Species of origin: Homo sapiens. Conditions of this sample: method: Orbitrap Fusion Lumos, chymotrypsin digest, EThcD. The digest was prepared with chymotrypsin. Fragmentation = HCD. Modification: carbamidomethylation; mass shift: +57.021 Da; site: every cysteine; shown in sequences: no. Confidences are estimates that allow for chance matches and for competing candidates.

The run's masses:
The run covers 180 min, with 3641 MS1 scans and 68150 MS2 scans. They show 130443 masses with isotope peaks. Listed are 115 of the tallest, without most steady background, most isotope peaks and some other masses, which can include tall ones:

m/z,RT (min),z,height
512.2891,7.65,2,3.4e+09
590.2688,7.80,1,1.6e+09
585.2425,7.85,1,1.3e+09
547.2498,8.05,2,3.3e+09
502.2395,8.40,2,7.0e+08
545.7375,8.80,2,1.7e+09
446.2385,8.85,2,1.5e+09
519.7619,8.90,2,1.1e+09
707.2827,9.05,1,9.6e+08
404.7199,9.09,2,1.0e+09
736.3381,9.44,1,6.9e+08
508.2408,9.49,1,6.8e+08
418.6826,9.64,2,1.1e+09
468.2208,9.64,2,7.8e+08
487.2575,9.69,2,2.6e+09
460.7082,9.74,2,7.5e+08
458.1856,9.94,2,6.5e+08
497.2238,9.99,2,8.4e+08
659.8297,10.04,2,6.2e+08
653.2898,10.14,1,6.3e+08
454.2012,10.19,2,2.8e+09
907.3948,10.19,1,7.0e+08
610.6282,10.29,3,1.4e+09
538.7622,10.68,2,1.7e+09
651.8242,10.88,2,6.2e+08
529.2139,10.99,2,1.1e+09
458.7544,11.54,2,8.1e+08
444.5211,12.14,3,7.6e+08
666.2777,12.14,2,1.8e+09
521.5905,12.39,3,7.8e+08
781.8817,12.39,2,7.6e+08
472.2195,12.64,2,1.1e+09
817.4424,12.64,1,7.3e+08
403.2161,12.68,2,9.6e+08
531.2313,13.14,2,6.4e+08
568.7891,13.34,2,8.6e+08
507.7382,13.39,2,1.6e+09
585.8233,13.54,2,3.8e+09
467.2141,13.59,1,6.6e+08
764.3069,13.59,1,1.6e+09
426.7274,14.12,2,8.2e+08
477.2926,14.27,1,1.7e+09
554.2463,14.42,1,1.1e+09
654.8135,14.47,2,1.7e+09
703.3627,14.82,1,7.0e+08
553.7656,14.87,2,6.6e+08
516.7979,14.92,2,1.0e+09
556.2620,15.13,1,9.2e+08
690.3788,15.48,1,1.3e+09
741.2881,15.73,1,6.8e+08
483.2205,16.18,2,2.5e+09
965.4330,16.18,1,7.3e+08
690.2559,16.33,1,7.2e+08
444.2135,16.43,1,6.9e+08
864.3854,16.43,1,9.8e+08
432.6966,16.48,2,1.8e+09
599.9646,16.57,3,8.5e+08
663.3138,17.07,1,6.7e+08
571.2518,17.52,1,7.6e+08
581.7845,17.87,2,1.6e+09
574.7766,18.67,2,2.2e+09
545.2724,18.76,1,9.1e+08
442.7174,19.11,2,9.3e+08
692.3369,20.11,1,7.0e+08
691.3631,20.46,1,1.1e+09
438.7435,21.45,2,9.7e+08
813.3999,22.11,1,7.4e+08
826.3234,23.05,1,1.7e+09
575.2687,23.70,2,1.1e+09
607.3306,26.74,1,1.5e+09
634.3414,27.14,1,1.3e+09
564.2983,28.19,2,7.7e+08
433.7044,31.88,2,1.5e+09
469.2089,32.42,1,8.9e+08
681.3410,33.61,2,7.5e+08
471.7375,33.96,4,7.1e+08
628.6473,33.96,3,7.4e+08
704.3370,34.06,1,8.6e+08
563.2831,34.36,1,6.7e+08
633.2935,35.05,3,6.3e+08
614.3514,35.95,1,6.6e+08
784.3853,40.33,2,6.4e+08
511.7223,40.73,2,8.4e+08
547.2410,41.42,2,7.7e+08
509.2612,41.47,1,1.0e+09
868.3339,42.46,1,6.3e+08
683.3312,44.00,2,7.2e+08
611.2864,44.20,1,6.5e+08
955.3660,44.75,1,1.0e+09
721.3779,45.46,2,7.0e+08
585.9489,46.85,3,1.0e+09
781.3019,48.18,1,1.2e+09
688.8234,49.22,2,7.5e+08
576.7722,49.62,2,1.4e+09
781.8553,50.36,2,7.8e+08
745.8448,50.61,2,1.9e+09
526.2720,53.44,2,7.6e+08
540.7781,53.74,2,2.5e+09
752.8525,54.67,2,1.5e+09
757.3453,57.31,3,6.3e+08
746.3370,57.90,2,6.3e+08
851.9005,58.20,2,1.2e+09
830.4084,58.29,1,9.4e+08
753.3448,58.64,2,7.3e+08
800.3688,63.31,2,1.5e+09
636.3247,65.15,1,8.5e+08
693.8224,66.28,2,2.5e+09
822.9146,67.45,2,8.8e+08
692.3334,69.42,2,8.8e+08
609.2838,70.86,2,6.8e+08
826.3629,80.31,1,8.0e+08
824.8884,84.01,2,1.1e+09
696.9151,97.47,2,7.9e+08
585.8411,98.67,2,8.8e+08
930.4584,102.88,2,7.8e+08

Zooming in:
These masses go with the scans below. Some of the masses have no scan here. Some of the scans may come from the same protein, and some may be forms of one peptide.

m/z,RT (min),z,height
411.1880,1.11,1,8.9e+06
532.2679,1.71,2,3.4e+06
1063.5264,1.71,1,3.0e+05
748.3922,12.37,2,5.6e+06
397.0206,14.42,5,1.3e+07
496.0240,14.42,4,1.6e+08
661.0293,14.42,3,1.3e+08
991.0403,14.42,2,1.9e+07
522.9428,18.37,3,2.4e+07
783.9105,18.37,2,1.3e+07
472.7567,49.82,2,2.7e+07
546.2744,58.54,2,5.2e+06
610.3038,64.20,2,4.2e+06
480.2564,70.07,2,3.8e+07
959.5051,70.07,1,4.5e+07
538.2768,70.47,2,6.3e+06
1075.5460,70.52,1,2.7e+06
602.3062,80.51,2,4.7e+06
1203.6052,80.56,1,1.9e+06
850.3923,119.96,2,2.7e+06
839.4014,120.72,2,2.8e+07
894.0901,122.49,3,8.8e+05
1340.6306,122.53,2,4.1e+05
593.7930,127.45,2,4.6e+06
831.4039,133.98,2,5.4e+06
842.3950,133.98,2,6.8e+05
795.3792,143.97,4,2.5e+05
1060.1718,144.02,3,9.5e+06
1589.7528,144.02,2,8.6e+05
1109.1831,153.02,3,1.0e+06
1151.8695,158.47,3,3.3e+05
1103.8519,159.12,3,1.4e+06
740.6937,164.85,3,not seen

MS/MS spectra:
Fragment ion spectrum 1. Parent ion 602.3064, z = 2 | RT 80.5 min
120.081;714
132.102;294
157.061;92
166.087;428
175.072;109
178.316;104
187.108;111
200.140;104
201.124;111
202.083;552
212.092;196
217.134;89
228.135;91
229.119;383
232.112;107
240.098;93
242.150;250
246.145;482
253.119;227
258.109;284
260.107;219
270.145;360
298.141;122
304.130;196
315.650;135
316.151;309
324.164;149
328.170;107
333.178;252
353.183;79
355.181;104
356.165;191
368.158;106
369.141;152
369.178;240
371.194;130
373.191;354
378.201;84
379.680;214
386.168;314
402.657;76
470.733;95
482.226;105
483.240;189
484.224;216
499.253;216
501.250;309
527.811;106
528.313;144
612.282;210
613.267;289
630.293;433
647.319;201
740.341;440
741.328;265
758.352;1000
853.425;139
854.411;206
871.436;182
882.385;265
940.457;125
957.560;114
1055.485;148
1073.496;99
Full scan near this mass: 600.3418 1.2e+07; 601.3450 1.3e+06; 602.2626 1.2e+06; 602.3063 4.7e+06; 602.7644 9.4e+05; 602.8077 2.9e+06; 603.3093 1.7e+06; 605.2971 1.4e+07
Ion assignments: 132.102 -> y1, 246.145 -> y2, 333.178 -> y3, 260.107 -> b2, 373.191 -> b3, 501.250 -> b4, 630.293 -> b5, 758.352 -> b6, 871.436 -> b7, 228.135 -> y2-H2O, 229.119 -> y2-NH3, 316.151 -> y3-NH3, 355.181 -> b3-H2O, 356.165 -> b3-NH3, 483.240 -> b4-H2O, 484.224 -> b4-NH3, 612.282 -> b5-H2O, 613.267 -> b5-NH3, 740.341 -> b6-H2O, 741.328 -> b6-NH3, 853.425 -> b7-H2O, 854.411 -> b7-NH3, 940.457 -> b8-H2O, 1055.485 -> b9-NH3, 232.112 -> a2, 201.124 -> IS internal, 202.083 -> SN internal, 240.098 -> QE-H2O internal, 242.150 -> IQ internal, 258.109 -> QE internal, 353.183 -> IQE-H2O internal, 368.158 -> QEQ-H2O internal, 371.194 -> IQE internal, 386.168 -> QEQ internal, 499.253 -> IQEQ internal
Call: QMIQEQISNL
Certainty: very strong, 99%
Source protein: Keratin, type I cytoskeletal 9 (KRT9, P35527) (or a close relative), a common contaminant

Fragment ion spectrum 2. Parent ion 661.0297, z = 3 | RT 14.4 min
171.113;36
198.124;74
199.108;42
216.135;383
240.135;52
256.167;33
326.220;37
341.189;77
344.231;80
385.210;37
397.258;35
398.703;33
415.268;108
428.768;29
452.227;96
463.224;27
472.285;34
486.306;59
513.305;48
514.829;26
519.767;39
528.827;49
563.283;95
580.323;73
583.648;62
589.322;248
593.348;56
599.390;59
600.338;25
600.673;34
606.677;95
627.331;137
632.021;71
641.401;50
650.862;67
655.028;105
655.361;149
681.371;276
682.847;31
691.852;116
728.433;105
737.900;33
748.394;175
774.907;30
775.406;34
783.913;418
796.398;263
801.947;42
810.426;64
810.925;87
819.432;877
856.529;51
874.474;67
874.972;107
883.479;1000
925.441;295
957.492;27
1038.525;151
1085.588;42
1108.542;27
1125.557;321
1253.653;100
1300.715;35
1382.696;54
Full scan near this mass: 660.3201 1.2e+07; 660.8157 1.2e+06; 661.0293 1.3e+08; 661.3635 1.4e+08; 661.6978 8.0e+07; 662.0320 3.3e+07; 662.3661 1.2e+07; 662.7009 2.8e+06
Ion assignments: 452.227 -> y3, 580.323 -> y4, 681.371 -> y5, 341.189 -> y5^2+, 796.398 -> y6, 398.703 -> y6^2+, 925.441 -> y7, 463.224 -> y7^2+, 1038.525 -> y8, 519.767 -> y8^2+, 1125.557 -> y9, 563.283 -> y9^2+, 1253.653 -> y10, 627.331 -> y10^2+, 1382.696 -> y11, 691.852 -> y11^2+, 748.394 -> y12^2+, 783.913 -> y13^2+, 819.432 -> y14^2+, 883.479 -> y15^2+, 589.322 -> y15^3+, 632.021 -> y16^3+, 216.135 -> b2, 344.231 -> b3, 415.268 -> b4, 486.306 -> b5, 599.390 -> b6, 728.433 -> b7, 856.529 -> b8, 428.768 -> b8^2+, 472.285 -> b9^2+, 528.827 -> b10^2+, 593.348 -> b11^2+, 1300.715 -> b12, 650.862 -> b12^2+, 1108.542 -> y9-NH3, 682.847 -> y11-H2O^2+, 774.907 -> y13-H2O^2+, 775.406 -> y13-NH3^2+, 810.426 -> y14-H2O^2+, 810.925 -> y14-NH3^2+, 874.474 -> y15-H2O^2+, 874.972 -> y15-NH3^2+, 198.124 -> b2-H2O, 199.108 -> b2-NH3, 326.220 -> b3-H2O, 397.258 -> b4-H2O, 655.028 -> parent-H2O^3+, 655.361 -> parent-NH3^3+, 256.167 -> AAL internal, 385.210 -> AALE internal
Call: SKKAALEKSLEDTKNRY
Certainty: very strong, 99%
Source protein: Keratin, type I cytoskeletal 9 (KRT9, P35527) (or a close relative), a common contaminant

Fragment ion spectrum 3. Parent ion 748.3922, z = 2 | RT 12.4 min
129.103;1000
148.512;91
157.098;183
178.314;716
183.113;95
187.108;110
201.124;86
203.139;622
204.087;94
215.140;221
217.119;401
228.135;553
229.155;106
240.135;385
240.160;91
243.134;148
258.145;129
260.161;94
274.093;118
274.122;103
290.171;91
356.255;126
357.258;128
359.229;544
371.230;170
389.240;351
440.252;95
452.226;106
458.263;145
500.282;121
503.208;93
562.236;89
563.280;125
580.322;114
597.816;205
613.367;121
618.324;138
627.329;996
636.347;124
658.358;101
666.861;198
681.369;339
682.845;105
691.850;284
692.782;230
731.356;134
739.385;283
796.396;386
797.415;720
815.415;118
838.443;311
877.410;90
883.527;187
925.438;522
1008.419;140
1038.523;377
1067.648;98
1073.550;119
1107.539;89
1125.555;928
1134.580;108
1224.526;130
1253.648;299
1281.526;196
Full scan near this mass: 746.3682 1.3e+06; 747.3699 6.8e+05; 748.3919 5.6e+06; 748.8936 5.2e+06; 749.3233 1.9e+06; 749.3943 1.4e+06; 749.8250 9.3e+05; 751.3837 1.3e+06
Relative to scan 2, the neutral mass is about 485.30 Da lighter. Recurring here: that scan's y6, y7, y8, y9, y9^2+, y10, y10^2+ and y11^2+. Shifted by that mass: that scan's b7 to 243.134 (b2 here), b8 to 371.230 (b3 here), b12 to 815.415 (b7 here).
Ion assignments: 452.226 -> y3, 580.322 -> y4, 681.369 -> y5, 796.396 -> y6, 925.438 -> y7, 1038.523 -> y8, 1125.555 -> y9, 563.280 -> y9^2+, 1253.648 -> y10, 627.329 -> y10^2+, 691.850 -> y11^2+, 243.134 -> b2, 371.230 -> b3, 458.263 -> b4, 815.415 -> b7, 1107.539 -> y9-H2O, 618.324 -> y10-H2O^2+, 682.845 -> y11-H2O^2+, 440.252 -> b4-H2O, 215.140 -> a2, 739.385 -> parent-H2O^2+, 183.113 -> SL-H2O internal, 201.124 -> SL internal, 240.135 -> EK-H2O internal, 258.145 -> EK internal
Call: LEKSLEDTKNRY
Certainty: very strong, 99%
Source protein: Keratin, type I cytoskeletal 9 (KRT9, P35527) (or a close relative), a common contaminant

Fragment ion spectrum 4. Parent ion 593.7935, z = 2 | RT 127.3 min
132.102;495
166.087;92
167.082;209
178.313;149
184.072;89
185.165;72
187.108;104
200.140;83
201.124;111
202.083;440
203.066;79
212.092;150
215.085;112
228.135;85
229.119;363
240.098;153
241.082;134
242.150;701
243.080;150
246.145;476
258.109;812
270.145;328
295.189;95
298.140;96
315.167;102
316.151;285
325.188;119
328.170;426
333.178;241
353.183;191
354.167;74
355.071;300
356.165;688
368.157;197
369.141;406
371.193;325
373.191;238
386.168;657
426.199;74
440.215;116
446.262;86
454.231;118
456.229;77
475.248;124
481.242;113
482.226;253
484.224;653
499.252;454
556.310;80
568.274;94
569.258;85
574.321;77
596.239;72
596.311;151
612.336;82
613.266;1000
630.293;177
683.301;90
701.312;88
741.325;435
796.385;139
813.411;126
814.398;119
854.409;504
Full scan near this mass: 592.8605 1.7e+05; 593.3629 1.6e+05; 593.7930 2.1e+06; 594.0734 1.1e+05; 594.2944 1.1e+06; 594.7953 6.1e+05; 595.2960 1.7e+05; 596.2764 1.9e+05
Relative to scan 1, this peptide measures about 17.03 Da lighter. Recurring here: that scan's y1, y2 and y3. Shifted by that mass: that scan's b2 to 243.080, b3 to 356.165, b4 to 484.224, b5 to 613.266, b6 to 741.325.
Ion assignments: 132.102 -> y1, 246.145 -> y2, 333.178 -> y3, 446.262 -> y4, 574.321 -> y5, 243.080 -> b2, 356.165 -> b3, 484.224 -> b4, 613.266 -> b5, 741.325 -> b6, 854.409 -> b7, 228.135 -> y2-H2O, 229.119 -> y2-NH3, 315.167 -> y3-H2O, 316.151 -> y3-NH3, 556.310 -> y5-H2O, 813.411 -> y7-H2O, 814.398 -> y7-NH3, 596.239 -> b5-NH3, 215.085 -> a2, 328.170 -> a3, 456.229 -> a4, 184.072 -> SN-H2O internal, 201.124 -> IS internal, 202.083 -> SN internal, 240.098 -> QE-H2O internal, 242.150 -> IQ internal, 258.109 -> QE internal, 353.183 -> IQE-H2O internal, 368.157 -> QEQ-H2O internal, 371.193 -> IQE internal, 373.191 -> MIQ internal, 386.168 -> QEQ internal, 499.252 -> IQEQ internal
Call: (pyro)-QMIQEQISNL
Certainty: very strong, 99%
Source protein: Keratin, type I cytoskeletal 9 (KRT9, P35527) (or a close relative), a common contaminant

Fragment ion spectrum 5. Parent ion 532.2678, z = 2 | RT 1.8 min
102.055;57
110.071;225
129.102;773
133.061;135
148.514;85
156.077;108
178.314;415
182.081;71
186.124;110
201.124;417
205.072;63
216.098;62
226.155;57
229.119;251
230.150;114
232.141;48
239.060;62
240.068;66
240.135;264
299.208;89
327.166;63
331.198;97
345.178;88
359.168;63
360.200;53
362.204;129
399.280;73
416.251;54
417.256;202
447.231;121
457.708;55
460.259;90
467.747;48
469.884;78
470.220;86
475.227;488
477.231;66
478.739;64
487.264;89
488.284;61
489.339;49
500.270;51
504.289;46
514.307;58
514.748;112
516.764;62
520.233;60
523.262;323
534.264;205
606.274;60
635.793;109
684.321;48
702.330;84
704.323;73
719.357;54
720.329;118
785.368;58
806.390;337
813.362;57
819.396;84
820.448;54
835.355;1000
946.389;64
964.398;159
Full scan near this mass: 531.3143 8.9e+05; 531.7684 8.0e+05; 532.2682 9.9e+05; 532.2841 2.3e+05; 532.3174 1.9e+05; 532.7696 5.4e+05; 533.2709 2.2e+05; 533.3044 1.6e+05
Ion assignments: 133.061 -> y1, 362.204 -> y3, 477.231 -> y4, 606.274 -> y5, 719.357 -> y6, 806.390 -> y7, 467.747 -> y8^2+, 345.178 -> b3, 702.330 -> b6, 240.135 -> b2-H2O, 327.166 -> b3-H2O, 684.321 -> b6-H2O, 785.368 -> b7-H2O, 102.055 -> a1, 230.150 -> a2, 523.262 -> parent-H2O^2+
Call: EKSLEDTKN
Certainty: very strong, 99%
Source protein: Keratin, type I cytoskeletal 9 (KRT9, P35527) (or a close relative), a common contaminant

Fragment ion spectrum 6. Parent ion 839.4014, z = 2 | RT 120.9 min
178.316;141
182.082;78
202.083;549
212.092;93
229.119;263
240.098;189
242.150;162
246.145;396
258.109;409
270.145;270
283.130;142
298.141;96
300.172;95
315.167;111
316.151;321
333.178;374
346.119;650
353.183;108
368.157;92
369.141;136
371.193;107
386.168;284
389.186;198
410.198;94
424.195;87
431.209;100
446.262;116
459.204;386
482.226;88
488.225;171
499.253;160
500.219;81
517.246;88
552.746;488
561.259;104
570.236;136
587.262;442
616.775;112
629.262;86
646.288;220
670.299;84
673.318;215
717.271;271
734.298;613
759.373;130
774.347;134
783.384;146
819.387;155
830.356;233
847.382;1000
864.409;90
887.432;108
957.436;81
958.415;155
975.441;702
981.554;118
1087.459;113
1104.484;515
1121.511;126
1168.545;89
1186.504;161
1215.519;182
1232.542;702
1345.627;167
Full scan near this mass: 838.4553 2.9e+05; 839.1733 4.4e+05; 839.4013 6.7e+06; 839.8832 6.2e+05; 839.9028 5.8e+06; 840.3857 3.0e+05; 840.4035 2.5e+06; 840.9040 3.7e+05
Against scan 1, this peptide measures about 474.19 Da heavier. Shared peaks include scan 1's y2 and y3. Shifted by that mass: scan 1's b2 to 734.298 (b6 here), b3 to 847.382 (b7 here), b4 to 975.441 (b8 here), b5 to 1104.484 (b9 here), b6 to 1232.542 (b10 here).
Ion assignments: 246.145 -> y2, 333.178 -> y3, 446.262 -> y4, 346.119 -> b3, 459.204 -> b4, 587.262 -> b5, 734.298 -> b6, 847.382 -> b7, 975.441 -> b8, 1104.484 -> b9, 1232.542 -> b10, 1345.627 -> b11, 229.119 -> y2-NH3, 315.167 -> y3-H2O, 316.151 -> y3-NH3, 570.236 -> b5-NH3, 670.299 -> b6-CH4SO, 717.271 -> b6-NH3, 783.384 -> b7-CH4SO, 830.356 -> b7-NH3, 957.436 -> b8-H2O, 958.415 -> b8-NH3, 1087.459 -> b9-NH3, 1168.545 -> b10-CH4SO, 1215.519 -> b10-NH3, 431.209 -> a4, 819.387 -> a7, 202.083 -> SN internal, 240.098 -> QE-H2O internal, 242.150 -> QL internal, 258.109 -> QE internal, 353.183 -> IQE-H2O internal, 368.157 -> QEQ-H2O internal, 371.193 -> IQE internal, 386.168 -> QEQ internal, 389.186 -> LQM(ox) internal, 499.253 -> IQEQ internal, 517.246 -> QLQM(ox) internal
Call: CGQLQM(ox)IQEQISNL
Certainty: very strong, 99%
Source protein: Keratin, type I cytoskeletal 9 (KRT9, P35527) (or a close relative), a common contaminant

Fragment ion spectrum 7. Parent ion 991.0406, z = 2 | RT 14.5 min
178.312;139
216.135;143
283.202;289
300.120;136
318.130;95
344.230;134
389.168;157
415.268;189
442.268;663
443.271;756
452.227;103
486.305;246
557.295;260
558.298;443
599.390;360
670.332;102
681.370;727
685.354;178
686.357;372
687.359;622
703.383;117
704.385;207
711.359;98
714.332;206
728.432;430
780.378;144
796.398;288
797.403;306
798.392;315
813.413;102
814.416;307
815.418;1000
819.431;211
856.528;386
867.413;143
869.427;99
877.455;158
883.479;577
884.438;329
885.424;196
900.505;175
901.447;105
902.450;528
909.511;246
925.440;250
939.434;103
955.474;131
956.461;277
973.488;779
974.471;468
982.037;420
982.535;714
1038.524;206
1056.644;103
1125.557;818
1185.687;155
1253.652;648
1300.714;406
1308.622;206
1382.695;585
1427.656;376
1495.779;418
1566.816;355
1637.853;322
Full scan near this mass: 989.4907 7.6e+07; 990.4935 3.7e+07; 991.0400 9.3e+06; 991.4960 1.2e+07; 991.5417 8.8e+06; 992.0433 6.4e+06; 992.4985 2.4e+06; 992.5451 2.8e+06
Same neutral mass as scan 2, at another charge and at about the same time. Shared peaks include scan 2's y6, y7, y8, y9, y10, y11, y14^2+ and y15^2+.
Ion assignments: 452.227 -> y3, 681.370 -> y5, 796.398 -> y6, 925.440 -> y7, 1038.524 -> y8, 1125.557 -> y9, 1253.652 -> y10, 1382.695 -> y11, 1495.779 -> y12, 1566.816 -> y13, 1637.853 -> y14, 819.431 -> y14^2+, 883.479 -> y15^2+, 216.135 -> b2, 344.230 -> b3, 415.268 -> b4, 486.305 -> b5, 599.390 -> b6, 728.432 -> b7, 856.528 -> b8, 1056.644 -> b10, 1185.687 -> b11, 1300.714 -> b12, 900.505 -> b16^2+, 982.037 -> parent-H2O^2+, 982.535 -> parent-NH3^2+, 442.268 -> ALEK internal
Call: SKKAALEKSLEDTKNRY
Certainty: very strong, 99%
Source protein: Keratin, type I cytoskeletal 9 (KRT9, P35527) (or a close relative), a common contaminant

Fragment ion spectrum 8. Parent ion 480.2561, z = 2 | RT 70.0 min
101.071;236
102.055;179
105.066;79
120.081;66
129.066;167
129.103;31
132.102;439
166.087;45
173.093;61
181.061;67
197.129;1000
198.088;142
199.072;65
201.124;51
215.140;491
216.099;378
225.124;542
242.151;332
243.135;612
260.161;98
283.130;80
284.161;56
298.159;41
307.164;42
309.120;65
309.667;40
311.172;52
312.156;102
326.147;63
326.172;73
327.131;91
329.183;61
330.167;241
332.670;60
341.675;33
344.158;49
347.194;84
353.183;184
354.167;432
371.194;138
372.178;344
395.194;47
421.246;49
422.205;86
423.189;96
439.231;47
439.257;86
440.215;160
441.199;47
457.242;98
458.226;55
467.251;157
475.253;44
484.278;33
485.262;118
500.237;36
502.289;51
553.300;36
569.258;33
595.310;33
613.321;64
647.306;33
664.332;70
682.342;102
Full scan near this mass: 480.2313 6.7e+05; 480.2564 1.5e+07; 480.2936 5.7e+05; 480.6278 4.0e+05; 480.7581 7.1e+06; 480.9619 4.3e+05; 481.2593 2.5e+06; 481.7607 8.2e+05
Ion assignments: 132.102 -> y1, 260.161 -> y2, 347.194 -> y3, 475.253 -> y4, 243.135 -> b2, 372.178 -> b3, 485.262 -> b4, 613.321 -> b5, 242.151 -> y2-H2O, 329.183 -> y3-H2O, 330.167 -> y3-NH3, 457.242 -> y4-H2O, 458.226 -> y4-NH3, 225.124 -> b2-H2O, 354.167 -> b3-H2O, 467.251 -> b4-H2O, 595.310 -> b5-H2O, 682.342 -> b6-H2O, 102.055 -> a1, 215.140 -> a2, 198.088 -> QS-H2O internal, 216.099 -> QS internal, 326.147 -> QSQ-H2O internal, 344.158 -> QSQ internal, 353.183 -> ELQ-H2O internal, 371.194 -> ELQ internal, 484.278 -> IELQ internal, 101.071 -> Q immonium
Call: EIELQSQL
Certainty: very strong, 99%
Source protein: Keratin, type I cytoskeletal 9 (KRT9, P35527) (or a close relative), a common contaminant

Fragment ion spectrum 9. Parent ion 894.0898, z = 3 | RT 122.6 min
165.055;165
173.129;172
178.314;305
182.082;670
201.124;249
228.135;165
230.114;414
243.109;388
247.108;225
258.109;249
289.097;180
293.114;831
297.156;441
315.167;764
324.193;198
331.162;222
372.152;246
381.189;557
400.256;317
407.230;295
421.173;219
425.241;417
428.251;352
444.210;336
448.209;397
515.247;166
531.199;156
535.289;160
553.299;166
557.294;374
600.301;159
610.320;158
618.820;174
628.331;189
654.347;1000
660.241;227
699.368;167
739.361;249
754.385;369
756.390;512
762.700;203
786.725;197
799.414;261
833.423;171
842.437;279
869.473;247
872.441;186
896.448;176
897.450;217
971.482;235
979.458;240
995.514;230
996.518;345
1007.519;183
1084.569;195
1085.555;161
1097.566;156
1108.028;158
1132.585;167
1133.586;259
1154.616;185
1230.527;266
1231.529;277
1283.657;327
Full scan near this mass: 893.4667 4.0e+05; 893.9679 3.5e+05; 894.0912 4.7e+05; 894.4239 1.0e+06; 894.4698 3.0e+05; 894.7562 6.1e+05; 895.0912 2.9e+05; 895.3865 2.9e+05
Ion assignments: 182.082 -> y1, 201.124 -> b2, 315.167 -> b3, 428.251 -> b4, 557.294 -> b5, 628.331 -> b6, 756.390 -> b7, 869.473 -> b8, 1085.555 -> b10, 799.414 -> b14^2+, 293.114 -> y2-H2O, 421.173 -> y3-H2O, 297.156 -> b3-H2O, 610.320 -> b6-H2O, 739.361 -> b7-NH3, 173.129 -> a2, 400.256 -> a4, 372.152 -> NQE internal, 444.210 -> SNLE internal, 531.199 -> CQNQ internal
Call: ISNLEAQITDVRQEIECQNQEY
Certainty: strong, 90%
Source protein: Keratin, type I cytoskeletal 9 (KRT9, P35527) (or a close relative), a common contaminant

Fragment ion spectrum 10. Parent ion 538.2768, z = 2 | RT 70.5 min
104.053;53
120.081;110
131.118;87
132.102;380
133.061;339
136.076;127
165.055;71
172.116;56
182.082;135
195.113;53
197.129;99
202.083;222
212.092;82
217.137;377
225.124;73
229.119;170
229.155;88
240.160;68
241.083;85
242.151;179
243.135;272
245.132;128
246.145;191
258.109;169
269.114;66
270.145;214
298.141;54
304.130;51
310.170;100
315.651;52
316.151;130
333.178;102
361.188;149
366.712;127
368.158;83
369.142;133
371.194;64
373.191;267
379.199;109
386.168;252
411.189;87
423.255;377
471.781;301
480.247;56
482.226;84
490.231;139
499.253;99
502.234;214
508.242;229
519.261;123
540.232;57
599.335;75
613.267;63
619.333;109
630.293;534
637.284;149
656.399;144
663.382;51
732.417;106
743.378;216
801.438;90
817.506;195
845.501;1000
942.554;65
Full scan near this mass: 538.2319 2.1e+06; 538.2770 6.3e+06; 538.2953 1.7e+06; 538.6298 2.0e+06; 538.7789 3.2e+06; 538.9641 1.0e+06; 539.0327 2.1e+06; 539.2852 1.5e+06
Relative to scan 1, this peptide measures about 128.06 Da lighter. Recurring here: scan 1's y1, y2 and y3. Shifted by that mass: scan 1's b3 to 245.132 (b2 here), b4 to 373.191 (b3 here), b5 to 502.234 (b4 here), b6 to 630.293 (b5 here), b7 to 743.378 (b6 here).
Ion assignments: 132.102 -> y1, 246.145 -> y2, 333.178 -> y3, 245.132 -> b2, 373.191 -> b3, 502.234 -> b4, 630.293 -> b5, 743.378 -> b6, 229.119 -> y2-NH3, 316.151 -> y3-NH3, 613.267 -> b5-NH3, 217.137 -> a2, 368.158 -> QEQ-H2O internal, 371.194 -> IQE internal, 386.168 -> QEQ internal, 499.253 -> IQEQ internal, 104.053 -> M immonium
Call: MIQEQISNL
Certainty: very strong, 99%
Source protein: Keratin, type I cytoskeletal 9 (KRT9, P35527) (or a close relative), a common contaminant

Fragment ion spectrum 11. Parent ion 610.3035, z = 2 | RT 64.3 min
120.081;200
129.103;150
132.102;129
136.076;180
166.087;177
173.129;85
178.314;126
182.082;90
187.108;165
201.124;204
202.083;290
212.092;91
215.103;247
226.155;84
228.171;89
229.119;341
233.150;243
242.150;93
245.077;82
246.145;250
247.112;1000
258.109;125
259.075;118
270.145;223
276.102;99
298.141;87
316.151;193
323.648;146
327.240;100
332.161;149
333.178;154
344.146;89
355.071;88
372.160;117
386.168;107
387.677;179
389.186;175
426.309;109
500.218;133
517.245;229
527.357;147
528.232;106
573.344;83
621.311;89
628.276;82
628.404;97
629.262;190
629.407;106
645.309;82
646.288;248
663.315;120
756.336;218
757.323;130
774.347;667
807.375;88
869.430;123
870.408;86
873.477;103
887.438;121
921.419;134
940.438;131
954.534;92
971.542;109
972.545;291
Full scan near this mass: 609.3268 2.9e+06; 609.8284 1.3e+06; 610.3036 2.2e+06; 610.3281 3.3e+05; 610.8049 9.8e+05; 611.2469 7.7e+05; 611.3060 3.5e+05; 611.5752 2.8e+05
Compared with scan 1, the neutral mass is about 15.99 Da heavier. The peaks in common include that scan's y1, y2 and y3. Moved by the same mass: that scan's b2 to 276.102, b3 to 389.186, b4 to 517.245, b5 to 646.288, b6 to 774.347.
Ion assignments: 132.102 -> y1, 246.145 -> y2, 333.178 -> y3, 276.102 -> b2, 389.186 -> b3, 517.245 -> b4, 646.288 -> b5, 774.347 -> b6, 887.438 -> b7, 229.119 -> y2-NH3, 316.151 -> y3-NH3, 259.075 -> b2-NH3, 372.160 -> b3-NH3, 500.218 -> b4-NH3, 628.276 -> b5-H2O, 629.262 -> b5-NH3, 756.336 -> b6-H2O, 757.323 -> b6-NH3, 870.408 -> b7-NH3, 386.168 -> QEQ internal
Call: QM(ox)IQEQISNL
Certainty: very strong, 99%
Source protein: Keratin, type I cytoskeletal 9 (KRT9, P35527) (or a close relative), a common contaminant

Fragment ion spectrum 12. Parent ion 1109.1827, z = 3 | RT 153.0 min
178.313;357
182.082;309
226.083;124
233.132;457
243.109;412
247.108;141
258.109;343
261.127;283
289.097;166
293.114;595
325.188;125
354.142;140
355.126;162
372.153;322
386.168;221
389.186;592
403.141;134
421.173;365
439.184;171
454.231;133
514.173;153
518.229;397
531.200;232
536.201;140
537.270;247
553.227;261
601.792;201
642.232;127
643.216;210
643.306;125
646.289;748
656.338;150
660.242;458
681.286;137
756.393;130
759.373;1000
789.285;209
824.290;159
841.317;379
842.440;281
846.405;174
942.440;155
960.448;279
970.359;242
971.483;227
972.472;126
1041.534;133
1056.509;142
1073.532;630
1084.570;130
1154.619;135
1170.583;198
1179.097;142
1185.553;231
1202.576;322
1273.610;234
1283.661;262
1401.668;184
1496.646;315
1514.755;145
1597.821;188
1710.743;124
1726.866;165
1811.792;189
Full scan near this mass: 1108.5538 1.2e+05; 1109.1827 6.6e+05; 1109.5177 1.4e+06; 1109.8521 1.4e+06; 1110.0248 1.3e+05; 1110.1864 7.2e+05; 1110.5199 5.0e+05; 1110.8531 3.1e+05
Relative to scan 9, the neutral mass is about 645.28 Da heavier. Recurring here: scan 9's y1. Moved by the same mass: scan 9's b2 to 846.405 (b7 here), b3 to 960.448 (b8 here), b4 to 1073.532 (b9 here), b5 to 1202.576 (b10 here), b6 to 1273.610 (b11 here).
Ion assignments: 182.082 -> y1, 439.184 -> y3, 553.227 -> y4, 681.286 -> y5, 841.317 -> y6, 970.359 -> y7, 1496.646 -> y11, 1710.743 -> y13, 1811.792 -> y14, 261.127 -> b2, 389.186 -> b3, 518.229 -> b4, 646.289 -> b5, 759.373 -> b6, 846.405 -> b7, 960.448 -> b8, 1073.532 -> b9, 1202.576 -> b10, 1273.610 -> b11, 1401.668 -> b12, 1514.755 -> b13, 293.114 -> y2-H2O, 421.173 -> y3-H2O, 536.201 -> y4-NH3, 824.290 -> y6-NH3, 325.188 -> b3-CH4SO, 454.231 -> b4-CH4SO, 942.440 -> b8-H2O, 1056.509 -> b9-NH3, 1185.553 -> b10-NH3, 233.132 -> a2, 243.109 -> QN internal, 258.109 -> QE internal, 289.097 -> CQ internal, 354.142 -> NQE-H2O internal, 372.153 -> NQE internal, 386.168 -> QEQ internal, 403.141 -> CQN internal, 531.200 -> CQNQ internal
Call: M(ox)IQEQISNLEAQITDVRQEIECQNQEY
Certainty: very strong, 99%
Source protein: Keratin, type I cytoskeletal 9 (KRT9, P35527) (or a close relative), a common contaminant

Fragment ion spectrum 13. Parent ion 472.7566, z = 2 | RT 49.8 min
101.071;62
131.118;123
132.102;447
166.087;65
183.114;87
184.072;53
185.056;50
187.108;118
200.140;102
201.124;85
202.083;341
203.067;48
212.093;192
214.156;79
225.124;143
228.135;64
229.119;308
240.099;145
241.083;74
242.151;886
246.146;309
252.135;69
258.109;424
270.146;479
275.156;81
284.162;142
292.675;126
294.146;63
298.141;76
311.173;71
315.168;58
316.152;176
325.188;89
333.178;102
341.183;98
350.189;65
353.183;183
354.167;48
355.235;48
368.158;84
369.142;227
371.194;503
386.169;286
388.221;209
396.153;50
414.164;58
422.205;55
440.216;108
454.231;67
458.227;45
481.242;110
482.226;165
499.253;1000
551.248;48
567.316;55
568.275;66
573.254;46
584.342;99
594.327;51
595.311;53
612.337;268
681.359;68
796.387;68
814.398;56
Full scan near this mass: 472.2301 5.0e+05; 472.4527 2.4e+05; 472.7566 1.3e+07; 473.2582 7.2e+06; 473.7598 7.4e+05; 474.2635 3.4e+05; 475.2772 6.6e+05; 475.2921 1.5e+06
Ion assignments: 132.102 -> y1, 246.146 -> y2, 333.178 -> y3, 258.109 -> b2, 371.194 -> b3, 499.253 -> b4, 612.337 -> b5, 228.135 -> y2-H2O, 229.119 -> y2-NH3, 315.168 -> y3-H2O, 316.152 -> y3-NH3, 240.099 -> b2-H2O, 241.083 -> b2-NH3, 353.183 -> b3-H2O, 354.167 -> b3-NH3, 481.242 -> b4-H2O, 482.226 -> b4-NH3, 594.327 -> b5-H2O, 595.311 -> b5-NH3, 681.359 -> b6-H2O, 796.387 -> b7-NH3, 101.071 -> a1, 584.342 -> a5, 183.114 -> LS-H2O internal, 184.072 -> SN-H2O internal, 201.124 -> LS internal, 202.083 -> SN internal, 214.156 -> LQ-CO internal, 242.151 -> LQ internal, 355.235 -> LQL internal
Call: QELQLSNL
Certainty: weak, 60%
Next best: IQEQISNL (very weak, 30%)

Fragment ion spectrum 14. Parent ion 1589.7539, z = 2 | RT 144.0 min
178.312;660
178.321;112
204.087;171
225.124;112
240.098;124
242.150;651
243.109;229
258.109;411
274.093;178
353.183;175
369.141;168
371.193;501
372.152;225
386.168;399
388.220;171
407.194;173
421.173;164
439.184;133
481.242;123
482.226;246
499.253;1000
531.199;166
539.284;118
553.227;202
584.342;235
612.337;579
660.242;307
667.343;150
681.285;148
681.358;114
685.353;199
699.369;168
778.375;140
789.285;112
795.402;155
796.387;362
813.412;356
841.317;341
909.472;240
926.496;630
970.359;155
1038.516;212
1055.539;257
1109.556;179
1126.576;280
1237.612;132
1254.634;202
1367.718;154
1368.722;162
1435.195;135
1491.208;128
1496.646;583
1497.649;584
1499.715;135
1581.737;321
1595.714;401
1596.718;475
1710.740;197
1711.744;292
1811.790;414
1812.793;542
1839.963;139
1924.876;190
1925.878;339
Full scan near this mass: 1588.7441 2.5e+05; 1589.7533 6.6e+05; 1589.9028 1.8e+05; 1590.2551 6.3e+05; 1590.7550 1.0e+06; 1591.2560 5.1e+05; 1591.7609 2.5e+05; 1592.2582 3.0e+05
Against scan 9, the neutral mass is about 498.25 Da heavier. Shifted by that mass: that scan's b2 to 699.369 (b6 here), b3 to 813.412 (b7 here), b4 to 926.496 (b8 here), b5 to 1055.539 (b9 here), b6 to 1126.576 (b10 here).
Ion assignments: 439.184 -> y3, 553.227 -> y4, 681.285 -> y5, 841.317 -> y6, 970.359 -> y7, 1496.646 -> y11, 1595.714 -> y12, 1710.740 -> y13, 1811.790 -> y14, 1924.876 -> y15, 242.150 -> b2, 371.193 -> b3, 499.253 -> b4, 612.337 -> b5, 699.369 -> b6, 813.412 -> b7, 926.496 -> b8, 1055.539 -> b9, 1126.576 -> b10, 1254.634 -> b11, 1367.718 -> b12, 421.173 -> y3-H2O, 225.124 -> b2-NH3, 353.183 -> b3-H2O, 481.242 -> b4-H2O, 482.226 -> b4-NH3, 681.358 -> b6-H2O, 795.402 -> b7-H2O, 796.387 -> b7-NH3, 909.472 -> b8-NH3, 1038.516 -> b9-NH3, 1109.556 -> b10-NH3, 1237.612 -> b11-NH3, 584.342 -> a5, 240.098 -> QE-H2O internal, 243.109 -> QN internal, 258.109 -> QE internal, 372.152 -> NQE internal, 386.168 -> QEQ internal, 531.199 -> CQNQ internal, 1368.722 -> b12 isotope, 1497.649 -> y11 isotope, 1596.718 -> y12 isotope, 1711.744 -> y13 isotope, 1812.793 -> y14 isotope, 1925.878 -> y15 isotope
Call: IQEQISNLEAQITDVRQEIECQNQEY
Certainty: very strong, 99%
Source protein: Keratin, type I cytoskeletal 9 (KRT9, P35527) (or a close relative), a common contaminant

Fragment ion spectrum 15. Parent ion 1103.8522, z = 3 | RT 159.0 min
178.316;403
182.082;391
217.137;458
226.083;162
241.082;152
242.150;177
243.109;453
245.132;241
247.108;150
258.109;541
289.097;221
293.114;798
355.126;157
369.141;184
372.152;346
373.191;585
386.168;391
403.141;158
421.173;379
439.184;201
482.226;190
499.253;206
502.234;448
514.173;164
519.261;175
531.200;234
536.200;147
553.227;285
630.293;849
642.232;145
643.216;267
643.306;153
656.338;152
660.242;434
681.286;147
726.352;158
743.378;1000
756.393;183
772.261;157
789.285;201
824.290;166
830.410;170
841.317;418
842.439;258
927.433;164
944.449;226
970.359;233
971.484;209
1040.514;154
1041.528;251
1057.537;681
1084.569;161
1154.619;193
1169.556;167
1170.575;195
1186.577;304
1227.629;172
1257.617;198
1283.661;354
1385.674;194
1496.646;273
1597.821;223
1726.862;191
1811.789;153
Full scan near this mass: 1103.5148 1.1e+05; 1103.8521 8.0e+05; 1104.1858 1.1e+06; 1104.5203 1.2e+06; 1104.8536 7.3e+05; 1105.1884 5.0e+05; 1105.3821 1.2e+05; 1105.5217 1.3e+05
Compared with scan 12, this peptide measures about 15.99 Da lighter. Recurring here: scan 12's y1, y3, y4, y5, y6, y7, y11 and y14. Moved by the same mass: scan 12's b2 to 245.132, b3 to 373.191, b4 to 502.234, b5 to 630.293, b6 to 743.378.
Ion assignments: 182.082 -> y1, 439.184 -> y3, 553.227 -> y4, 681.286 -> y5, 841.317 -> y6, 970.359 -> y7, 1496.646 -> y11, 1811.789 -> y14, 245.132 -> b2, 373.191 -> b3, 502.234 -> b4, 630.293 -> b5, 743.378 -> b6, 830.410 -> b7, 944.449 -> b8, 1057.537 -> b9, 1186.577 -> b10, 1257.617 -> b11, 1385.674 -> b12, 293.114 -> y2-H2O, 421.173 -> y3-H2O, 536.200 -> y4-NH3, 824.290 -> y6-NH3, 726.352 -> b6-NH3, 927.433 -> b8-NH3, 1040.514 -> b9-NH3, 1169.556 -> b10-NH3, 217.137 -> a2, 242.150 -> IQ internal, 243.109 -> QN internal, 258.109 -> QE internal, 289.097 -> CQ internal, 372.152 -> NQE internal, 386.168 -> QEQ internal, 403.141 -> CQN internal, 499.253 -> IQEQ internal, 531.200 -> CQNQ internal
Call: MIQEQISNLEAQITDVRQEIECQNQEY
Certainty: very strong, 99%
Source protein: Keratin, type I cytoskeletal 9 (KRT9, P35527) (or a close relative), a common contaminant

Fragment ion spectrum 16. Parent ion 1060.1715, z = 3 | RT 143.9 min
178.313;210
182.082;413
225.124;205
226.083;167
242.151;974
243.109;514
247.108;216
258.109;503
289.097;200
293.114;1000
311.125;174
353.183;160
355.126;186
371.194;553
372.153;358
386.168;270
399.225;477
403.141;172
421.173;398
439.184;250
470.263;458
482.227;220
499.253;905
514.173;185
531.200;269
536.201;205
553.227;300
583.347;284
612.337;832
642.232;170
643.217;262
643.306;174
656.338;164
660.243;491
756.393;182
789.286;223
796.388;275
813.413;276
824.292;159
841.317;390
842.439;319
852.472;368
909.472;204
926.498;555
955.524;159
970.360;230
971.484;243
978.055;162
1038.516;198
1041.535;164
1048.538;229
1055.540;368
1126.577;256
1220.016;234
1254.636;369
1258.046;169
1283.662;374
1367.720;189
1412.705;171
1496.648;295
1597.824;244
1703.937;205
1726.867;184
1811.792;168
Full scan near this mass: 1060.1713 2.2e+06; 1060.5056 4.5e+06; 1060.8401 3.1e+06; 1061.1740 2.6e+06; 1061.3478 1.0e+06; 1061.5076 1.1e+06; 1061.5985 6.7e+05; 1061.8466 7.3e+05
The same neutral mass as scan 14, at another charge and at about the same time. Shared peaks include that scan's b11, b12, y3, y4, y6, y7, y11 and y14.
Ion assignments: 182.082 -> y1, 311.125 -> y2, 439.184 -> y3, 553.227 -> y4, 841.317 -> y6, 970.360 -> y7, 1496.648 -> y11, 1811.792 -> y14, 242.151 -> b2, 371.194 -> b3, 499.253 -> b4, 612.337 -> b5, 813.413 -> b7, 926.498 -> b8, 1055.540 -> b9, 1126.577 -> b10, 1254.636 -> b11, 1367.720 -> b12, 1048.538 -> b18^2+, 293.114 -> y2-H2O, 421.173 -> y3-H2O, 536.201 -> y4-NH3, 824.292 -> y6-NH3, 225.124 -> b2-NH3, 353.183 -> b3-H2O, 482.227 -> b4-NH3, 796.388 -> b7-NH3, 909.472 -> b8-NH3, 1038.516 -> b9-NH3, 243.109 -> QN internal, 258.109 -> QE internal, 289.097 -> CQ internal, 372.153 -> NQE internal, 386.168 -> QEQ internal, 403.141 -> CQN internal, 531.200 -> CQNQ internal
Call: IQEQISNLEAQITDVRQEIECQNQEY
Certainty: very strong, 99%
Source protein: Keratin, type I cytoskeletal 9 (KRT9, P35527) (or a close relative), a common contaminant

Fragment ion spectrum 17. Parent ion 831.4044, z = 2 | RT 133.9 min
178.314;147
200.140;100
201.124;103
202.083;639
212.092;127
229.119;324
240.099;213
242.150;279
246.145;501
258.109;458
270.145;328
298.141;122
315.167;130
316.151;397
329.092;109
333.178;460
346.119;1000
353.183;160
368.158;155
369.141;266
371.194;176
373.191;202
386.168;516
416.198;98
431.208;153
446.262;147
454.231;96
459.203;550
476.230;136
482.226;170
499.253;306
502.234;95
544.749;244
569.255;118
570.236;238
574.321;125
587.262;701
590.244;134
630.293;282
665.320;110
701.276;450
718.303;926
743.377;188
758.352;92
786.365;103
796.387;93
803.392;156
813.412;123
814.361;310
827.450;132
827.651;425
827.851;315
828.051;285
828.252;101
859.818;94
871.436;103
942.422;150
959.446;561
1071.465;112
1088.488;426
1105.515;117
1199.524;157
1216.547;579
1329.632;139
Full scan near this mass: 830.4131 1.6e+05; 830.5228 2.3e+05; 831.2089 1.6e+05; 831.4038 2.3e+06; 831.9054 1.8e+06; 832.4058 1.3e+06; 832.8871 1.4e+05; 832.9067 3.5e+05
Compared with scan 6, the neutral mass is about 15.99 Da lighter. The peaks in common include that scan's b3, b4, b5, y2, y3 and y4. Moved by the same mass: that scan's b6 to 718.303, b8 to 959.446, b9 to 1088.488, b10 to 1216.547, b11 to 1329.632.
Ion assignments: 246.145 -> y2, 333.178 -> y3, 446.262 -> y4, 574.321 -> y5, 346.119 -> b3, 459.203 -> b4, 587.262 -> b5, 718.303 -> b6, 959.446 -> b8, 1088.488 -> b9, 1216.547 -> b10, 1329.632 -> b11, 229.119 -> y2-NH3, 315.167 -> y3-H2O, 316.151 -> y3-NH3, 813.412 -> y7-H2O, 329.092 -> b3-NH3, 569.255 -> b5-H2O, 570.236 -> b5-NH3, 701.276 -> b6-NH3, 814.361 -> b7-NH3, 942.422 -> b8-NH3, 1071.465 -> b9-NH3, 1199.524 -> b10-NH3, 431.208 -> a4, 201.124 -> IS internal, 202.083 -> SN internal, 240.099 -> QE-H2O internal, 242.150 -> QL internal, 258.109 -> QE internal, 353.183 -> IQE-H2O internal, 368.158 -> QEQ-H2O internal, 371.194 -> IQE internal, 373.191 -> LQM internal, 386.168 -> QEQ internal, 499.253 -> IQEQ internal, 502.234 -> MIQE internal
Call: CGQLQMIQEQISNL
Certainty: very strong, 99%
Source protein: Keratin, type I cytoskeletal 9 (KRT9, P35527) (or a close relative), a common contaminant

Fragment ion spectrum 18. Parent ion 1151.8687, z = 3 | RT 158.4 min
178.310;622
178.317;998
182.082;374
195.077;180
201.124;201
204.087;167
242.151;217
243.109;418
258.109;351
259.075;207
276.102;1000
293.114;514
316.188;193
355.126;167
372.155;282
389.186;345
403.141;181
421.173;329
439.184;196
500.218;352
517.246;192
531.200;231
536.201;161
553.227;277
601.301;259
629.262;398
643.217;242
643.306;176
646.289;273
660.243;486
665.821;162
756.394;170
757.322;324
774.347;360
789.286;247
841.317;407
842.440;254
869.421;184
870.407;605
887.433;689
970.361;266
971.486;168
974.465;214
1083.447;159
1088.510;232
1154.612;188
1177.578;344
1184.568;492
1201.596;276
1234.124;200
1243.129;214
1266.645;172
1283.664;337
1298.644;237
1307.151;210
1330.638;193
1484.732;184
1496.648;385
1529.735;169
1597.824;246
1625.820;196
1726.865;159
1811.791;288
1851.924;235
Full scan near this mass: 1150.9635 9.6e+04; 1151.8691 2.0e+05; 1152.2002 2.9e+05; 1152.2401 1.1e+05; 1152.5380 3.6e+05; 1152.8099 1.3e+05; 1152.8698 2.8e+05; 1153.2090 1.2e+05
Relative to scan 12, the neutral mass is about 128.06 Da heavier. Shared peaks include scan 12's y1, y3, y4, y6, y7, y11 and y14. Shifted by that mass: scan 12's b2 to 389.186 (b3 here), b3 to 517.246 (b4 here), b4 to 646.289 (b5 here), b5 to 774.347 (b6 here), b6 to 887.433 (b7 here).
Ion assignments: 182.082 -> y1, 439.184 -> y3, 553.227 -> y4, 841.317 -> y6, 970.361 -> y7, 1083.447 -> y8, 1496.648 -> y11, 1811.791 -> y14, 276.102 -> b2, 389.186 -> b3, 517.246 -> b4, 646.289 -> b5, 774.347 -> b6, 887.433 -> b7, 974.465 -> b8, 1088.510 -> b9, 1201.596 -> b10, 1330.638 -> b11, 1529.735 -> b13, 1307.151 -> b22^2+, 293.114 -> y2-H2O, 421.173 -> y3-H2O, 536.201 -> y4-NH3, 259.075 -> b2-NH3, 500.218 -> b4-NH3, 629.262 -> b5-NH3, 757.322 -> b6-NH3, 869.421 -> b7-H2O, 870.407 -> b7-NH3, 1184.568 -> b10-NH3, 1266.645 -> b11-CH4SO, 1177.578 -> b20-NH3^2+, 1234.124 -> b21-NH3^2+, 1298.644 -> b22-NH3^2+, 201.124 -> IS internal, 242.151 -> IQ internal, 243.109 -> QN internal, 258.109 -> QE internal, 372.155 -> NQE internal, 403.141 -> CQN internal, 531.200 -> CQNQ internal
Call: QM(ox)IQEQISNLEAQITDVRQEIECQNQEY
Certainty: very strong, 99%
Source protein: Keratin, type I cytoskeletal 9 (KRT9, P35527) (or a close relative), a common contaminant

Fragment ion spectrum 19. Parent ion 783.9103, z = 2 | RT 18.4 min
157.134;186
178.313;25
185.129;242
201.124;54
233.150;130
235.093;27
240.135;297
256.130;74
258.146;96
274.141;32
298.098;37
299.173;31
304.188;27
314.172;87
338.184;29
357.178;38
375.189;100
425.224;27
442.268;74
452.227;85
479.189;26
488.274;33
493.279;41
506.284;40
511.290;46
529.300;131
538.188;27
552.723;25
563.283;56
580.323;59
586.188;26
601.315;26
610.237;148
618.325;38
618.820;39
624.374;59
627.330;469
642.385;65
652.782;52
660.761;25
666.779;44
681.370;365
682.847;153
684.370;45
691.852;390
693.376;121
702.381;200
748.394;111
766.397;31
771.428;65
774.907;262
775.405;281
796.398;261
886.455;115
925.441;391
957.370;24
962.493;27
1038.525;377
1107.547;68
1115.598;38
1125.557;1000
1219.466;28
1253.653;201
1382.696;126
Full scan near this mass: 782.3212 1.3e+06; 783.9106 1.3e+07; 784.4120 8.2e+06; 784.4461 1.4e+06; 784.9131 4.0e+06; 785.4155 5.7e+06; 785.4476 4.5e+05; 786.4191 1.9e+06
Compared with scan 3, the neutral mass is about 71.04 Da heavier. The peaks in common include scan 3's y6, y7, y8, y9, y9^2+, y10, y10^2+ and y11^2+. Shifted by that mass: scan 3's b2 to 314.172 (b3 here), b3 to 442.268 (b4 here), b4 to 529.300 (b5 here), b7 to 886.455 (b8 here).
Ion assignments: 338.184 -> y2, 452.227 -> y3, 580.323 -> y4, 681.370 -> y5, 796.398 -> y6, 925.441 -> y7, 1038.525 -> y8, 1125.557 -> y9, 563.283 -> y9^2+, 1253.653 -> y10, 627.330 -> y10^2+, 1382.696 -> y11, 691.852 -> y11^2+, 748.394 -> y12^2+, 185.129 -> b2, 314.172 -> b3, 442.268 -> b4, 529.300 -> b5, 642.385 -> b6, 771.428 -> b7, 886.455 -> b8, 1115.598 -> b10, 693.376 -> b12^2+, 1107.547 -> y9-H2O, 618.325 -> y10-H2O^2+, 618.820 -> y10-NH3^2+, 682.847 -> y11-H2O^2+, 511.290 -> b5-H2O, 624.374 -> b6-H2O, 684.370 -> b12-H2O^2+, 157.134 -> a2, 774.907 -> parent-H2O^2+, 775.405 -> parent-NH3^2+, 201.124 -> SL internal, 240.135 -> EK-H2O internal, 258.146 -> EK internal
Call: ALEKSLEDTKNRY
Certainty: very strong, 99%
Source protein: Keratin, type I cytoskeletal 9 (KRT9, P35527) (or a close relative), a common contaminant

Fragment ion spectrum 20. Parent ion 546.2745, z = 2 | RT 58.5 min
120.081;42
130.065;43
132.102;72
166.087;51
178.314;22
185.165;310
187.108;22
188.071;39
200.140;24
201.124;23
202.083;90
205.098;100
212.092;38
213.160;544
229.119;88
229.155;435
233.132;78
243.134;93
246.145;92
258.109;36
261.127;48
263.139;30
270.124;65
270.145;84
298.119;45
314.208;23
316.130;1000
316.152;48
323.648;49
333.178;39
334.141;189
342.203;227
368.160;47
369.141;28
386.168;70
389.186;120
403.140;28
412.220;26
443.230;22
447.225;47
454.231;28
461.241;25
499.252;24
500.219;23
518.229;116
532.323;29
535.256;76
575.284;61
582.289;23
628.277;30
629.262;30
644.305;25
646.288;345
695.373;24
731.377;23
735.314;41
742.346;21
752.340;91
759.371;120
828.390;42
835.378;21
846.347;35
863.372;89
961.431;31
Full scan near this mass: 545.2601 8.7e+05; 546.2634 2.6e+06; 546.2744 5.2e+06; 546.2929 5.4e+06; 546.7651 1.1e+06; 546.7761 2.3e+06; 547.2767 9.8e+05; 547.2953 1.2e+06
Compared with scan 10, this peptide measures about 16.00 Da heavier. Recurring here: that scan's y1, y2 and y3. Shifted by that mass: scan 10's b2 to 261.127, b3 to 389.186, b4 to 518.229, b5 to 646.288, b6 to 759.371.
Ion assignments: 132.102 -> y1, 246.145 -> y2, 333.178 -> y3, 261.127 -> b2, 389.186 -> b3, 518.229 -> b4, 646.288 -> b5, 759.371 -> b6, 229.119 -> y2-NH3, 316.152 -> y3-NH3, 454.231 -> b4-CH4SO, 500.219 -> b4-H2O, 582.289 -> b5-CH4SO, 628.277 -> b5-H2O, 629.262 -> b5-NH3, 695.373 -> b6-CH4SO, 742.346 -> b6-NH3, 828.390 -> b7-H2O, 233.132 -> a2, 731.377 -> a6, 368.160 -> QEQ-H2O internal, 386.168 -> QEQ internal, 499.252 -> IQEQ internal
Call: M(ox)IQEQISNL
Certainty: very strong, 99%
Source protein: Keratin, type I cytoskeletal 9 (KRT9, P35527) (or a close relative), a common contaminant

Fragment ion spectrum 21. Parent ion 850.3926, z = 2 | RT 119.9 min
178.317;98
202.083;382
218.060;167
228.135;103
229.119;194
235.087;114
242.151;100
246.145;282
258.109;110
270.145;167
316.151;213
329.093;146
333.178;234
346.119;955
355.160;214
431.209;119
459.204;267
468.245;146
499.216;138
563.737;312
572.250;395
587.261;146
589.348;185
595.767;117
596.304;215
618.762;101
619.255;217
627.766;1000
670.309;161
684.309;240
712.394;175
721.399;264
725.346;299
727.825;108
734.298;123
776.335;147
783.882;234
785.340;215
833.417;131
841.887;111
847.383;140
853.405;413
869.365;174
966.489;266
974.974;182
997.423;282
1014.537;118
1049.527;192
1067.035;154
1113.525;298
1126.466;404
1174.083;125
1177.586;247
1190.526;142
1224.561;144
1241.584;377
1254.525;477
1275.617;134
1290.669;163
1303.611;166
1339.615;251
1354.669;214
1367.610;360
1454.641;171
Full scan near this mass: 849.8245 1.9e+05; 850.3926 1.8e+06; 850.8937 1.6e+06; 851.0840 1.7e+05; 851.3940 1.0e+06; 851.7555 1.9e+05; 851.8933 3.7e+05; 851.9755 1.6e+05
Relative to scan 6, the neutral mass is about 21.98 Da heavier. Shared peaks include that scan's b3, b4, b5, b6, b7, y2 and y3. Shifted by that mass: scan 6's b9 to 1126.466, b10 to 1254.525, b11 to 1367.610.
Ion assignments: 246.145 -> y2, 333.178 -> y3, 725.346 -> y6, 853.405 -> y7, 966.489 -> y8, 1113.525 -> y9, 1241.584 -> y10, 1354.669 -> y11, 218.060 -> b2, 346.119 -> b3, 459.204 -> b4, 587.261 -> b5, 734.298 -> b6, 847.383 -> b7, 1126.466 -> b9, 1254.525 -> b10, 1367.610 -> b11, 1454.641 -> b12, 228.135 -> y2-H2O, 229.119 -> y2-NH3, 316.151 -> y3-NH3, 1049.527 -> y9-CH4SO, 1177.586 -> y10-CH4SO, 1224.561 -> y10-NH3, 1290.669 -> y11-CH4SO, 329.093 -> b3-NH3, 1190.526 -> b10-CH4SO, 1303.611 -> b11-CH4SO, 431.209 -> a4, 1339.615 -> a11, 841.887 -> parent-NH3^2+, 202.083 -> SN internal, 242.151 -> QL internal
Call: CGQLQM(ox)IQEQISNL with a sodium ion in place of a proton (+21.982 Da); the site is not settled
Certainty: strong, 90%
Source protein: Keratin, type I cytoskeletal 9 (KRT9, P35527) (or a close relative), a common contaminant

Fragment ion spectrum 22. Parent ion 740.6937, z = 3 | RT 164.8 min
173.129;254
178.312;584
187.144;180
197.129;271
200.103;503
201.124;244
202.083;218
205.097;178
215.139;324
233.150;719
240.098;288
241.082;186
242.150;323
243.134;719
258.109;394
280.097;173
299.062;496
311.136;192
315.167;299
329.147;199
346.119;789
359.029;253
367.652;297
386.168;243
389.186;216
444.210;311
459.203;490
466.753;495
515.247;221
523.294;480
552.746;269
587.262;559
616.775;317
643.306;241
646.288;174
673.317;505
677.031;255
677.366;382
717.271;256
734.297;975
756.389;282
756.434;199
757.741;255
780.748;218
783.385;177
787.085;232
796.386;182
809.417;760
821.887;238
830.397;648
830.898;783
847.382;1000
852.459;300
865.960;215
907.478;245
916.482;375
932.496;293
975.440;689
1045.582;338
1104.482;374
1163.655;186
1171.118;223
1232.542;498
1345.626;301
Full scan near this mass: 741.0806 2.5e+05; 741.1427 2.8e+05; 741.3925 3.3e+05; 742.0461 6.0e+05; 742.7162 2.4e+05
Compared with scan 6, this peptide measures about 542.27 Da heavier. Shared peaks include that scan's b4, b5, b6, b7, b8, b9, b10 and b11.
Ion assignments: 233.150 -> y2, 346.119 -> b3, 459.203 -> b4, 587.262 -> b5, 734.297 -> b6, 847.382 -> b7, 975.440 -> b8, 1104.482 -> b9, 1232.542 -> b10, 1345.626 -> b11, 215.139 -> y2-H2O, 717.271 -> b6-NH3, 783.385 -> b7-CH4SO, 311.136 -> EAQ-H2O internal, 315.167 -> ISN internal, 329.147 -> EAQ internal, 386.168 -> QEQ internal, 389.186 -> LQM(ox) internal, 444.210 -> SNLE internal
Call: CGQLQM(ox)IQEQISNLEAQIT
Certainty: very strong, 99%
Source protein: Keratin, type I cytoskeletal 9 (KRT9, P35527) (or a close relative), a common contaminant

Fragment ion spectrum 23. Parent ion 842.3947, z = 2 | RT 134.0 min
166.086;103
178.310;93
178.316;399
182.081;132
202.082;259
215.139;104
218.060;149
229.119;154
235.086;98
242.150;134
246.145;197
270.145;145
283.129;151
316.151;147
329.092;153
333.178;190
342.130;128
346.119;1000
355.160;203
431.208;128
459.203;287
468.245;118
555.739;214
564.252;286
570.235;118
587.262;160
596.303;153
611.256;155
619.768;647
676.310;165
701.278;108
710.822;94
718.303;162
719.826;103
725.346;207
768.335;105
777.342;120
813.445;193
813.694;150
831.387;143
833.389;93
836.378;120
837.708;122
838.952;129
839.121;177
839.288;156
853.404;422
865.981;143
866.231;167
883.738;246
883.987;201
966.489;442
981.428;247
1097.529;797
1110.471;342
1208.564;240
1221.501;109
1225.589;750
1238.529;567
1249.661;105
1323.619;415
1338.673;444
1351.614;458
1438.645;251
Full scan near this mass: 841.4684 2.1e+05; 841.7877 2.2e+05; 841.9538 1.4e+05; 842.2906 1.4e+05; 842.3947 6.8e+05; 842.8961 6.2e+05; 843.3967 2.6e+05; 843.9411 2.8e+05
Against scan 21, the neutral mass is about 16.00 Da lighter. Shared peaks include that scan's b3, b4, b5, y2, y3, y6, y7 and y8. Moved by the same mass: that scan's b6 to 718.303, b7 to 831.387, b9 to 1110.471, b10 to 1238.529, b11 to 1351.614.
Ion assignments: 246.145 -> y2, 333.178 -> y3, 725.346 -> y6, 853.404 -> y7, 966.489 -> y8, 1097.529 -> y9, 1225.589 -> y10, 1338.673 -> y11, 218.060 -> b2, 346.119 -> b3, 459.203 -> b4, 587.262 -> b5, 718.303 -> b6, 831.387 -> b7, 1110.471 -> b9, 1238.529 -> b10, 1351.614 -> b11, 1438.645 -> b12, 229.119 -> y2-NH3, 316.151 -> y3-NH3, 836.378 -> y7-NH3, 1208.564 -> y10-NH3, 329.092 -> b3-NH3, 570.235 -> b5-NH3, 701.278 -> b6-NH3, 1221.501 -> b10-NH3, 431.208 -> a4, 1323.619 -> a11, 833.389 -> parent-H2O^2+, 202.082 -> SN internal, 242.150 -> QL internal
Call: CGQLQMIQEQISNL, carrying a sodium ion in place of a proton (+21.982 Da) at an undetermined site
Certainty: strong, 90%
Source protein: Keratin, type I cytoskeletal 9 (KRT9, P35527) (or a close relative), a common contaminant

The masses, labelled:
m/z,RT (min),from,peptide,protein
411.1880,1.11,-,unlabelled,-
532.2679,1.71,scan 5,EKSLEDTKN,"KRT9 (or a close relative), a contaminant"
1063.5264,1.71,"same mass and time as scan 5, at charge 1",EKSLEDTKN,"KRT9 (or a close relative), a contaminant"
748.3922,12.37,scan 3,LEKSLEDTKNRY,"KRT9 (or a close relative), a contaminant"
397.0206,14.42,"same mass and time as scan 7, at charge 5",SKKAALEKSLEDTKNRY,"KRT9 (or a close relative), a contaminant"
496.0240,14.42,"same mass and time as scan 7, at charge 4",SKKAALEKSLEDTKNRY,"KRT9 (or a close relative), a contaminant"
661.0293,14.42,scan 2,SKKAALEKSLEDTKNRY,"KRT9 (or a close relative), a contaminant"
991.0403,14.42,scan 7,SKKAALEKSLEDTKNRY,"KRT9 (or a close relative), a contaminant"
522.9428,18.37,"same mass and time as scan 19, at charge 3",ALEKSLEDTKNRY,"KRT9 (or a close relative), a contaminant"
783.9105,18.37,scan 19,ALEKSLEDTKNRY,"KRT9 (or a close relative), a contaminant"
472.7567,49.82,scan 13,QELQLSNL (uncertain),-
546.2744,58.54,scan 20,M(ox)IQEQISNL,"KRT9 (or a close relative), a contaminant"
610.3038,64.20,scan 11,QM(ox)IQEQISNL,"KRT9 (or a close relative), a contaminant"
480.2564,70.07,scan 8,EIELQSQL,"KRT9 (or a close relative), a contaminant"
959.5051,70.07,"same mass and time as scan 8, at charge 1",EIELQSQL,"KRT9 (or a close relative), a contaminant"
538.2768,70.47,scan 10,MIQEQISNL,"KRT9 (or a close relative), a contaminant"
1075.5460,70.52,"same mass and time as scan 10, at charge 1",MIQEQISNL,"KRT9 (or a close relative), a contaminant"
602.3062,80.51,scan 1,QMIQEQISNL,"KRT9 (or a close relative), a contaminant"
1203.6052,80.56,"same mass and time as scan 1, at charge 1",QMIQEQISNL,"KRT9 (or a close relative), a contaminant"
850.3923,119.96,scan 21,CGQLQM(ox)IQEQISNL + a sodium ion in place of a proton (+21.982 Da) (site open),"KRT9 (or a close relative), a contaminant"
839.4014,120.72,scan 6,CGQLQM(ox)IQEQISNL,"KRT9 (or a close relative), a contaminant"
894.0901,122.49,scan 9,ISNLEAQITDVRQEIECQNQEY,"KRT9 (or a close relative), a contaminant"
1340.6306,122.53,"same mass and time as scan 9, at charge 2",ISNLEAQITDVRQEIECQNQEY,"KRT9 (or a close relative), a contaminant"
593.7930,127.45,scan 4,(pyro)-QMIQEQISNL,"KRT9 (or a close relative), a contaminant"
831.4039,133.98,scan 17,CGQLQMIQEQISNL,"KRT9 (or a close relative), a contaminant"
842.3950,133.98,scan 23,CGQLQMIQEQISNL with a sodium ion in place of a proton (+21.982 Da); the site is not settled,"KRT9 (or a close relative), a contaminant"
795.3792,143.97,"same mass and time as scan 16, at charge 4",IQEQISNLEAQITDVRQEIECQNQEY,"KRT9 (or a close relative), a contaminant"
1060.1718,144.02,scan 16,IQEQISNLEAQITDVRQEIECQNQEY,"KRT9 (or a close relative), a contaminant"
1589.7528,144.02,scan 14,IQEQISNLEAQITDVRQEIECQNQEY,"KRT9 (or a close relative), a contaminant"
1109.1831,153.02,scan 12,M(ox)IQEQISNLEAQITDVRQEIECQNQEY,"KRT9 (or a close relative), a contaminant"
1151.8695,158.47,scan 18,QM(ox)IQEQISNLEAQITDVRQEIECQNQEY,"KRT9 (or a close relative), a contaminant"
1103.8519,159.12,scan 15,MIQEQISNLEAQITDVRQEIECQNQEY,"KRT9 (or a close relative), a contaminant"
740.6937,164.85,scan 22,CGQLQM(ox)IQEQISNLEAQIT,"KRT9 (or a close relative), a contaminant"

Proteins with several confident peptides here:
- Scans 1, 2, 3, 4, 5, 6, 7, 8, 9, 10, 11, 12, 14, 15, 16, 17, 18, 19, 20, 21, 22 and 23: 13 peptides of Keratin, type I cytoskeletal 9 (KRT9, P35527), a common contaminant. These scans cover residues 381-437 of its 623 residues. 1 of the peptides could also come from a close relative.